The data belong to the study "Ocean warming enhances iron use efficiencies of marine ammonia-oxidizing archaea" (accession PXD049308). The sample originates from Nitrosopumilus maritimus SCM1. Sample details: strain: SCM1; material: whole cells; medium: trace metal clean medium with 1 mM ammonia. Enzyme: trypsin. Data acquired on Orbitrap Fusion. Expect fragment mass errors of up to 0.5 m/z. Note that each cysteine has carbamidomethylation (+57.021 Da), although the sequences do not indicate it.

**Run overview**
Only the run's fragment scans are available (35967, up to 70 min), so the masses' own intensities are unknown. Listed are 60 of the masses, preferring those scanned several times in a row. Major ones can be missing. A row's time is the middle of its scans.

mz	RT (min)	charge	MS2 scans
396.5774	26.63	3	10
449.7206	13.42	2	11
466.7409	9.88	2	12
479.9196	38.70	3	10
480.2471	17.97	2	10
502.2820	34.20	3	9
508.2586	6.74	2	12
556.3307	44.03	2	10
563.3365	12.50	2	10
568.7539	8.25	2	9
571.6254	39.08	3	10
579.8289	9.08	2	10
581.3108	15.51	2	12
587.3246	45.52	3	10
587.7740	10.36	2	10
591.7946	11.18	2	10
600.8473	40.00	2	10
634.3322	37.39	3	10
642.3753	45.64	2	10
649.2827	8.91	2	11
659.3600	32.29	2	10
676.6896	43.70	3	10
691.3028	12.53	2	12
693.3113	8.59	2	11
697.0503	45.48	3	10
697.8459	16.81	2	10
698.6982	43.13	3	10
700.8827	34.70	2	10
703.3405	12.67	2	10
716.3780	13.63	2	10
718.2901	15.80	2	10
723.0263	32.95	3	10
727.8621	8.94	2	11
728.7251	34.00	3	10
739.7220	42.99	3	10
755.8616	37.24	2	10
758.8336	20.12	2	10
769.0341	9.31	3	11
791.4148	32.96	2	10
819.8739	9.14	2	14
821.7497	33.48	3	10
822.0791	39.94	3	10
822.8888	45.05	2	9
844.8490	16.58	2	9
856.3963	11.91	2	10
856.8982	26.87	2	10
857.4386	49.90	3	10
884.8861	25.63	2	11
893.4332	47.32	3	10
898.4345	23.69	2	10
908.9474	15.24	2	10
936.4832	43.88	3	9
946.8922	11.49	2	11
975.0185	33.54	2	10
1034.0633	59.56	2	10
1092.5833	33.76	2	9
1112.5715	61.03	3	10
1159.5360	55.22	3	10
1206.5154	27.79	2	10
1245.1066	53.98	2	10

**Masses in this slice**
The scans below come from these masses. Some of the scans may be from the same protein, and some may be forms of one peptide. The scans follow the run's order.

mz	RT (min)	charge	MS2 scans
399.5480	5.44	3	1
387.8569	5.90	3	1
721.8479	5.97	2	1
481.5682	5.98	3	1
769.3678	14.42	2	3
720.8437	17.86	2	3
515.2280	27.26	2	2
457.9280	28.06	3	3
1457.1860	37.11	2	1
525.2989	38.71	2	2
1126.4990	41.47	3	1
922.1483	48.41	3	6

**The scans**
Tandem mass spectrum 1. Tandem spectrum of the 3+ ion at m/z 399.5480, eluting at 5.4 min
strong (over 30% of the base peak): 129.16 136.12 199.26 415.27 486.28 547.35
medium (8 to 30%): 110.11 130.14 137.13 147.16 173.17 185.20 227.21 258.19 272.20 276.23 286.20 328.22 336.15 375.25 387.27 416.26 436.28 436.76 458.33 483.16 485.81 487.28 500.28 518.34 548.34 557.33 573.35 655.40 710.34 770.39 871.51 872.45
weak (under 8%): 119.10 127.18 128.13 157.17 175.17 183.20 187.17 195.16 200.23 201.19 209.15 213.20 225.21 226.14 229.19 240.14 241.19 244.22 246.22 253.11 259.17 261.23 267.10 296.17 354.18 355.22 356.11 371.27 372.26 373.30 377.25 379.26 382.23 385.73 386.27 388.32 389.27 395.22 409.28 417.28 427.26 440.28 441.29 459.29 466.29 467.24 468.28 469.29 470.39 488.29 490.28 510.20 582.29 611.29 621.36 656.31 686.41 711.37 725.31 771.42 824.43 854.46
Interpretation: IIVTDHEQNK
Confidence in the match: confident
What each peak is: y1 at 147.16, y2 at 261.23, y3 at 389.27, y4 at 518.34, y5 at 655.40, y5^2 at 328.22, y6 at 770.39, y7 at 871.51, y7^2 at 436.28, y8^2 at 485.81, b2 at 227.21, y1-18 at 129.16, y4-18 at 500.28, a2 at 199.26, imm(H) at 110.11, y5+i at 656.31, y6+i at 771.42, y7+i at 872.45

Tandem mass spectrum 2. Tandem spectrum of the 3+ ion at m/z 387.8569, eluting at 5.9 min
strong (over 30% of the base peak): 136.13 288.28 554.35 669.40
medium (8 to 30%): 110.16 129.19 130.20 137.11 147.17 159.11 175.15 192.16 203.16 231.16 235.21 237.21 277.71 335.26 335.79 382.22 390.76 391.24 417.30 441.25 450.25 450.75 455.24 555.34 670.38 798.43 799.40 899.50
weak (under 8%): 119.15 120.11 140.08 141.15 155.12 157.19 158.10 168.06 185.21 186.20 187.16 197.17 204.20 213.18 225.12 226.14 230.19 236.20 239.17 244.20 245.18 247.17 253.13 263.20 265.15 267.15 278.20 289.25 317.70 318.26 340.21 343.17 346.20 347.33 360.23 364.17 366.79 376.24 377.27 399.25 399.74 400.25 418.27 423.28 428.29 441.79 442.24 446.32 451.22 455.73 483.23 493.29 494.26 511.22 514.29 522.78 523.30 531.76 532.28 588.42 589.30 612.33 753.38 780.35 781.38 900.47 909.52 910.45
Interpretation: VYTEDHEIR
Confidence in the match: confident
What each peak is: y1 at 175.15, y2 at 288.28, y3 at 417.30, y4 at 554.35, y4^2 at 277.71, y5 at 669.40, y5^2 at 335.26, y6 at 798.43, y6^2 at 399.74, y7 at 899.50, y7^2 at 450.25, y8^2 at 531.76, b2 at 263.20, b4 at 493.29, y1-18 at 157.19, y3-18 at 399.25, y6-18^2 at 390.76, y7-18^2 at 441.25, b3-18 at 346.20, a2 at 235.21, precursor-18^3 at 382.22, imm(H) at 110.16, imm(Y) at 136.13, y3+i at 418.27, y4+i at 555.34, y5+i at 670.38, y6+i at 799.40, y7+i at 900.47

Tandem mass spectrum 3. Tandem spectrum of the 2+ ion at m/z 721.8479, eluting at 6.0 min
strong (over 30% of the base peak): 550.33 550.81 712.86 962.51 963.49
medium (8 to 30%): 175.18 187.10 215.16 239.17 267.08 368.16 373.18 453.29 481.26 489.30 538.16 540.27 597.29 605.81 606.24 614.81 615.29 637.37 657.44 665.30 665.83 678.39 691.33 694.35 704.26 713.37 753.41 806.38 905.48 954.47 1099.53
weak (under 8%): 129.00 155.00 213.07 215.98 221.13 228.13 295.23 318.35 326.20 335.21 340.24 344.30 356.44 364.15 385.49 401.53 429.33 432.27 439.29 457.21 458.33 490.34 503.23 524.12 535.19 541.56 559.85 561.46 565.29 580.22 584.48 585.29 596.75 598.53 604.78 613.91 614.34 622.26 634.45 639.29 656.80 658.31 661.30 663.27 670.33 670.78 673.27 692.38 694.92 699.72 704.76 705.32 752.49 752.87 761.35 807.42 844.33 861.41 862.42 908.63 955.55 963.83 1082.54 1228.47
Interpretation: ITEHGVDSDGASVR
Confidence in the match: confident
What each peak is: y1 at 175.18, y4 at 432.27, y5 at 489.30, y7 at 691.33, y8 at 806.38, y9 at 905.48, y10 at 962.51, y11 at 1099.53, y11^2 at 550.33, y12^2 at 614.81, y13^2 at 665.30, b2 at 215.16, b4 at 481.26, b5 at 538.16, b6 at 637.37, b7 at 752.49, b9 at 954.47, y7-18 at 673.27, y12-18^2 at 605.81, b3-18 at 326.20, a2 at 187.10, a4 or y9^2 at 453.29, precursor-18^2 at 712.86, y5+i at 490.34, y7+i at 692.38, y8+i at 807.42, b9+i at 955.55, y10+i at 963.49

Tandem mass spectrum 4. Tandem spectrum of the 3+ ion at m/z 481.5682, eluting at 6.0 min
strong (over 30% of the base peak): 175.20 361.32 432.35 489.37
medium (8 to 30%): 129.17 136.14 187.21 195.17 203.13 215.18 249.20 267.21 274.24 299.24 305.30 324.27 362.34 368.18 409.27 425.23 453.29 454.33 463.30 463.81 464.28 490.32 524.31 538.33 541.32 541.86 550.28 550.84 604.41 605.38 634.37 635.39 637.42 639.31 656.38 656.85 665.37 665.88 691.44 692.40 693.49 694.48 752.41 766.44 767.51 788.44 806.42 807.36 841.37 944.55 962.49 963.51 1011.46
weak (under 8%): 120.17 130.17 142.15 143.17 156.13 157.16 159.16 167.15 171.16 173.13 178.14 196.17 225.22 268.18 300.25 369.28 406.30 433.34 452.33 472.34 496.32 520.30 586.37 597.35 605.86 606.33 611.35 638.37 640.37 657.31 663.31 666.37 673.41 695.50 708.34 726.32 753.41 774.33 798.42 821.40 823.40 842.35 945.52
Same neutral mass as scan 3, at another charge and at about the same time. Recurring here: scan 3's y1, y4, y5, y7, y8, y10, y11^2 and y13^2.
Interpretation: ITEHGVDSDGASVR
Confidence in the match: confident
What each peak is: y1 at 175.20, y2 at 274.24, y3 at 361.32, y4 at 432.35, y5 at 489.37, y6 at 604.41, y7 at 691.44, y8 at 806.42, y10 at 962.49, y11^2 at 550.28, y13^2 at 665.37, b2 at 215.18, b5 at 538.33, b6 at 637.42, b7 at 752.41, b10 at 1011.46, y5-17 at 472.34, y6-18 at 586.37, y7-18 at 673.41, b4-18 at 463.30, b5-18 at 520.30, a2 at 187.21, y9^2 or a4 at 453.29, y3+i at 362.34, y4+i at 433.34, y5+i at 490.32, y6+i at 605.38, b6+i at 638.37, y7+i at 692.40, b7+i at 753.41, y8+i at 807.36, y10+i at 963.51

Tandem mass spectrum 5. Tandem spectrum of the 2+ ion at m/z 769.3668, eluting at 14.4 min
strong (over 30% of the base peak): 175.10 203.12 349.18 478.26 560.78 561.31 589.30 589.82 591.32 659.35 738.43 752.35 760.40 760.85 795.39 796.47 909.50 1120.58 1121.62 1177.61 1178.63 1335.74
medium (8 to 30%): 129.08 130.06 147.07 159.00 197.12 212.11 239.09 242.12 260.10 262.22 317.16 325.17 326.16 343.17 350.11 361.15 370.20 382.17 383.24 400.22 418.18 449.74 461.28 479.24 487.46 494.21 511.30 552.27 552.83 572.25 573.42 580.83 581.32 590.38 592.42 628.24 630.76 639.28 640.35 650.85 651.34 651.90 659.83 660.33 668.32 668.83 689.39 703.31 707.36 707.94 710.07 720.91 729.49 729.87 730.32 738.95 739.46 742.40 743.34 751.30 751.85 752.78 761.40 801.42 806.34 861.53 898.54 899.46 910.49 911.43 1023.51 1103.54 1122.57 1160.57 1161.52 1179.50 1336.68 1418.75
Interpretation: TTGTGPNNGFLESSR
Confidence in the match: confident
What each peak is: y2 at 262.22, y3 at 349.18, y4 at 478.26, y5 at 591.32, y6 at 738.43, y7 at 795.39, y8 at 909.50, y9 at 1023.51, y10 at 1120.58, y10^2 at 560.78, y11 at 1177.61, y11^2 at 589.30, y13 at 1335.74, y13^2 at 668.32, b2 at 203.12, b3 at 260.10, b4 at 361.15, b5 at 418.18, y4-17 at 461.28, y10-17 at 1103.54, y11-17 at 1160.57, y14-18 at 1418.75, b3-18 at 242.12, b4-18 at 343.17, b5-18 at 400.22, y1 or a2 at 175.10, precursor-18^2 at 760.85, y3+i at 350.11, y4+i at 479.24, y5+i at 592.42, y8+i at 910.49, y11+i at 1178.63, y13+i at 1336.68

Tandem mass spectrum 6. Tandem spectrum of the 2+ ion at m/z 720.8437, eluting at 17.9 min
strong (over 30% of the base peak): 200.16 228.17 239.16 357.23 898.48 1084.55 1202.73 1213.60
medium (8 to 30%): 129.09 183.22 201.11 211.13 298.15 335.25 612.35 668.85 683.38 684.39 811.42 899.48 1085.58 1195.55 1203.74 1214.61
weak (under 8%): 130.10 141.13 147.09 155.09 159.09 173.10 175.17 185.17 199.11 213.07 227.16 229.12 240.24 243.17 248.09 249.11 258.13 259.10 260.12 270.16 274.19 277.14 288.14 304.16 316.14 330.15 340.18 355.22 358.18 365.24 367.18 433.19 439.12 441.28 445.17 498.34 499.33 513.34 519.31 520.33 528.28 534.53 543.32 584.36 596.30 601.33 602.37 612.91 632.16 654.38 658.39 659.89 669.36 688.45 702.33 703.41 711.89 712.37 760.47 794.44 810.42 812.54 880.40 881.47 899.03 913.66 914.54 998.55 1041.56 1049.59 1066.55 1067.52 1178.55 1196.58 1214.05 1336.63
Interpretation: NIEWSQANYSTK
Confidence in the match: confident
What each peak is: y1 at 147.09, y3 at 335.25, y4 at 498.34, y6 at 683.38, y7 at 811.42, y8 at 898.48, y9 at 1084.55, y10 at 1213.60, b2 at 228.17, b3 at 357.23, b4 at 543.32, y1-18 at 129.09, y7-17 at 794.44, y8-18 at 880.40, y8-17 at 881.47, y9-18 at 1066.55, y9-17 at 1067.52, y10-18 at 1195.55, b2-17 at 211.13, b3-17 at 340.18, a2 at 200.16, a5 at 602.37, y5 or b5-18 at 612.35, imm(W) at 159.09, b3+i at 358.18, y6+i at 684.39, y9+i at 1085.58

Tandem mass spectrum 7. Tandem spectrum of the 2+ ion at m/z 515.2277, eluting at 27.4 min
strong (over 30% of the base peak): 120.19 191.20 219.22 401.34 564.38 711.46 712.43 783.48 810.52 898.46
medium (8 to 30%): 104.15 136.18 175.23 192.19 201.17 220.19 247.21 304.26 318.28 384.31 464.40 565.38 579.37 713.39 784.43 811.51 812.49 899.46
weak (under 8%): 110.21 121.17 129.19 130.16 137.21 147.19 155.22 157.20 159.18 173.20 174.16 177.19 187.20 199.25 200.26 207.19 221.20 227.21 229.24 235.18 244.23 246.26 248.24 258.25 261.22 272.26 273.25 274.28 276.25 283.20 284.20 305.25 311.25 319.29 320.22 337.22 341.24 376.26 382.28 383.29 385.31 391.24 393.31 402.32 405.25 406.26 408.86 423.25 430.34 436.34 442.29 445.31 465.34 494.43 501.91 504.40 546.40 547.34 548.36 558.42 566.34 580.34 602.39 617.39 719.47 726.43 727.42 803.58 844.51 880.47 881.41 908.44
Interpretation: MDGFDAFAR
Confidence in the match: confident
What each peak is: y1 at 175.23, y2 at 246.26, y3 at 393.31, y4 at 464.40, y5 at 579.37, y6 at 726.43, y7 at 783.48, y8 at 898.46, b2 at 247.21, b3 at 304.26, b5 at 566.34, b7 at 784.43, y1-18 at 157.20, y3-17 at 376.26, y8-18 at 880.47, a2 at 219.22, a3 at 276.25, imm(F) at 120.19, y4+i at 465.34, y5+i at 580.34, y6+i at 727.42, y8+i at 899.46

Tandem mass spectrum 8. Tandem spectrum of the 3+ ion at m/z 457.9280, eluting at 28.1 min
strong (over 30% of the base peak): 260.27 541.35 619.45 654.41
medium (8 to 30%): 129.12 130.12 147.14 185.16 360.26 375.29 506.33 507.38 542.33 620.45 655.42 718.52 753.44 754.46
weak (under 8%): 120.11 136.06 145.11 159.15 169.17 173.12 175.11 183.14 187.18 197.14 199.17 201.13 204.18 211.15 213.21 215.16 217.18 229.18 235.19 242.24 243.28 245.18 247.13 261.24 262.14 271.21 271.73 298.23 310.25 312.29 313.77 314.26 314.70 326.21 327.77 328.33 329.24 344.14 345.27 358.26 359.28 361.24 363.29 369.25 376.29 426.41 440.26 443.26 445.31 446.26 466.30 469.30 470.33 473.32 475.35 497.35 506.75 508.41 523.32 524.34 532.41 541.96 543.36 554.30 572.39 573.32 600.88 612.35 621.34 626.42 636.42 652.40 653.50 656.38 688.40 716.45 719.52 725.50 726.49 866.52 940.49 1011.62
Interpretation: TARPDIVIMDIK
Confidence in the match: confident
What each peak is: y1 at 147.14, y2 at 260.27, y3 at 375.29, y4 at 506.33, y5 at 619.45, y6 at 718.52, b2 at 173.12, b3 at 329.24, b4 at 426.41, b5 at 541.35, b6 at 654.41, b7 at 753.44, b8 at 866.52, y1-18 at 129.12, y2-18 at 242.24, y3-17 at 358.26, b5-18 at 523.32, a2 at 145.11, y3+i at 376.29, y5+i at 620.45, b6+i at 655.42, y6+i at 719.52, b7+i at 754.46

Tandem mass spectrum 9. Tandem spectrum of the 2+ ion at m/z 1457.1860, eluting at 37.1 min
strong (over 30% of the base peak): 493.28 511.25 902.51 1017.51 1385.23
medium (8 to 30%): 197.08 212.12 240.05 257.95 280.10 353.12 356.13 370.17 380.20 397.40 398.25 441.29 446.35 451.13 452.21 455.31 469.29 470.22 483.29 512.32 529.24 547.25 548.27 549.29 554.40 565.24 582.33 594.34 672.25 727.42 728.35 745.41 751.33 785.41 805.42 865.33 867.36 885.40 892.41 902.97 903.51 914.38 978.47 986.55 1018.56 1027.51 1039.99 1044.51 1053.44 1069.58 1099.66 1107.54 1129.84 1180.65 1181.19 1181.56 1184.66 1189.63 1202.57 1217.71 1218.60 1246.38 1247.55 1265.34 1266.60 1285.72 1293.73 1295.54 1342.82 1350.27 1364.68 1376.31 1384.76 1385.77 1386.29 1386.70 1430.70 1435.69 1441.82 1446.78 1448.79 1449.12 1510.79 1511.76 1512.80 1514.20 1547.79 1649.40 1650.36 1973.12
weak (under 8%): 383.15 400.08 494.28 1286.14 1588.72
Interpretation: SGPNILYGNQGDTMTALYDPQQSIDSK
Confidence in the match: confident
What each peak is: y5 at 549.29, y7 at 805.42, y8 at 902.51, y9 at 1017.51, y10 at 1180.65, y11 at 1293.73, y12 at 1364.68, y25^2 at 1385.23, b4 at 356.13, b5 at 469.29, b6 at 582.33, b7 at 745.41, b10 at 1044.51, b6-17 at 565.24, b7-18 at 727.42, b7-17 at 728.35, b8-17 at 785.41, b10-17 at 1027.51, b14-18 at 1430.70, a5 at 441.29, a6 at 554.40, y9+i at 1018.56

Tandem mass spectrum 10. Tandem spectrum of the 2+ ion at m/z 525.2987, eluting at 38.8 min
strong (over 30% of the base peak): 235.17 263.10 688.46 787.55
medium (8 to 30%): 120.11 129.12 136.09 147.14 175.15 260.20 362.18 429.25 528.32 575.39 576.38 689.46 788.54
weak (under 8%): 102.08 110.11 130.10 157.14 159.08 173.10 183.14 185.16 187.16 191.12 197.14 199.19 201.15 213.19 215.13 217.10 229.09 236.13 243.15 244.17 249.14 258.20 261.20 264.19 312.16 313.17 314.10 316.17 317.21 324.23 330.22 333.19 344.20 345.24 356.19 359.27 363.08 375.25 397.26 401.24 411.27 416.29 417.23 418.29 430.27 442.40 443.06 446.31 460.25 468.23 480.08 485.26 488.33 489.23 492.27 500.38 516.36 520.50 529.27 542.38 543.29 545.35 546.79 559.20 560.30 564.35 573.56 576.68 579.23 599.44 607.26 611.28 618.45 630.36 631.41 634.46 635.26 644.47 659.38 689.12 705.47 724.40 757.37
Interpretation: DFVISEVLK
Confidence in the match: confident
What each peak is: y1 at 147.14, y2 at 260.20, y3 at 359.27, y4 at 488.33, y5 at 575.39, y6 at 688.46, y7 at 787.55, b2 at 263.10, b3 at 362.18, y1-18 at 129.12, y2-17 at 243.15, b3-18 at 344.20, a2 at 235.17, imm(F) at 120.11, b3+i at 363.08, y5+i at 576.38, y7+i at 788.54

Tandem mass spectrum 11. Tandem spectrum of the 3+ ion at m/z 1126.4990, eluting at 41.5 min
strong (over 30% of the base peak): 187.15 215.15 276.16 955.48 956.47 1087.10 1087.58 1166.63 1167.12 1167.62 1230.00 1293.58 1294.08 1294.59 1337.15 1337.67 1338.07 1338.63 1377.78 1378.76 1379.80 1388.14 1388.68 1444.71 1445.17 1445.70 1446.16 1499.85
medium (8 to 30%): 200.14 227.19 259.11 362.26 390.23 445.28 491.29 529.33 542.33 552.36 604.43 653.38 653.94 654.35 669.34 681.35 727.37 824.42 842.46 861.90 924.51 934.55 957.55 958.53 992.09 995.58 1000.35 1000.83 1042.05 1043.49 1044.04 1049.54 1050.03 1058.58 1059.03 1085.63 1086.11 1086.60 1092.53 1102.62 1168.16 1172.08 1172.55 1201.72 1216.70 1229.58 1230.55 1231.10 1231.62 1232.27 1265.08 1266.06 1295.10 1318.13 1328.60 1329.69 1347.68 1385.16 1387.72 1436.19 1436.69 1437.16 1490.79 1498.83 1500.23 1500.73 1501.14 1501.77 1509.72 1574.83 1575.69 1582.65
Interpretation: TIFQNTSGADCTVCTFGGLMEYDKENGFSK
Confidence in the match: confident
What each peak is: y5 at 552.36, y6 at 681.35, y8 at 924.51, y9 at 1087.58, y10 at 1216.70, y11 at 1347.68, y14 at 1574.83, y17^2 at 992.09, y20^2 at 1172.08, y21^2 at 1230.00, y22^2 at 1265.08, y23^2 at 1293.58, y24^2 at 1337.15, y25^2 at 1387.72, y26^2 at 1444.71, y28^2 at 1582.65, b2 at 215.15, b3 at 362.26, b5 at 604.43, a2 at 187.15, y14+i at 1575.69

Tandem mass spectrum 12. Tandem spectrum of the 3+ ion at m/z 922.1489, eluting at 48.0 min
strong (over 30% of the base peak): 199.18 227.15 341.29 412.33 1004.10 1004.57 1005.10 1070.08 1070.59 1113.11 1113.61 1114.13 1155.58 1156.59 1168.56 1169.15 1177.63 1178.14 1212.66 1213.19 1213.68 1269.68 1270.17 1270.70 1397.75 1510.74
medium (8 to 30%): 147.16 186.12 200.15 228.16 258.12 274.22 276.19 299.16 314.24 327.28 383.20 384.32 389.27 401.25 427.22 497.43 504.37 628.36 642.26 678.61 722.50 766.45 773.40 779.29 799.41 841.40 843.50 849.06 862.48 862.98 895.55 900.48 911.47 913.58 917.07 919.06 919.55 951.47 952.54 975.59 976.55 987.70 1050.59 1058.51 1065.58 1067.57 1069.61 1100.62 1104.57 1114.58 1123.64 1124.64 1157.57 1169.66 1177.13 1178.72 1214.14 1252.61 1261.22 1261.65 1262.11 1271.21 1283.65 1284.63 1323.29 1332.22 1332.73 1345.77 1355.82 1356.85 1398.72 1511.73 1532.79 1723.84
Interpretation: LLNAQSMGLLNVINKPYEFDDIEK
Confidence in the match: confident
What each peak is: y1 at 147.16, y2 at 276.19, y3 at 389.27, y4 at 504.37, y6 at 766.45, y7 at 895.55, y8 at 1058.51, y9 at 1155.58, y10 at 1283.65, y11 at 1397.75, y12 at 1510.74, y14 at 1723.84, y14^2 at 862.48, y15^2 at 919.06, y16^2 at 975.59, y17^2 at 1004.10, y18^2 at 1069.61, y19^2 at 1113.11, y20^2 at 1177.13, y21^2 at 1212.66, y22^2 at 1269.68, b2 at 227.15, b3 at 341.29, b4 at 412.33, y2-18 at 258.12, b9-17 at 911.47, a2 at 199.18, a9 at 900.48, y9+i at 1156.59, y10+i at 1284.63, y11+i at 1398.72, y12+i at 1511.73

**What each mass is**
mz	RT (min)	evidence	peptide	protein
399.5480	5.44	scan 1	IIVTDHEQNK	Uncharacterized protein (A9A3U6)
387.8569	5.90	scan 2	VYTEDHEIR	Uncharacterized protein (A9A3U6)
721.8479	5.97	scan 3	ITEHGVDSDGASVR	Uncharacterized protein (A9A3U6)
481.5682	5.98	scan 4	ITEHGVDSDGASVR	Uncharacterized protein (A9A3U6)
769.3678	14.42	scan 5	TTGTGPNNGFLESSR	Uncharacterized protein (A9A3U6)
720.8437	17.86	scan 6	NIEWSQANYSTK	Uncharacterized protein (A9A3U6)
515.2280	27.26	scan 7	MDGFDAFAR	Response regulator receiver protein (A9A5U7)
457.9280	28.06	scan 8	TARPDIVIMDIK	Response regulator receiver protein (A9A5U7)
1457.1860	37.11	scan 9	SGPNILYGNQGDTMTALYDPQQSIDSK	Uncharacterized protein (A9A3U6)
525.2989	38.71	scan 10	DFVISEVLK	Uncharacterized protein (A9A3U6)
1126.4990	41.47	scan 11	TIFQNTSGADCTVCTFGGLMEYDKENGFSK	mvk
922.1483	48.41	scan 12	LLNAQSMGLLNVINKPYEFDDIEK	Response regulator receiver protein (A9A5U7)

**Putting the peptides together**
- Scans 1, 2, 3, 4, 5, 6, 9 and 10: 7 peptides of Uncharacterized protein (Nmar_1462, A9A3U6). These scans cover residues 40-62, 99-113, 262-273, 281-290, 336-362 and 536-544 of its 621 residues.
- Scans 7, 8 and 12: 3 peptides of Response regulator receiver protein (Nmar_1206, A9A5U7). These scans cover residues 68-79, 83-91 and 114-137 of its 145 residues.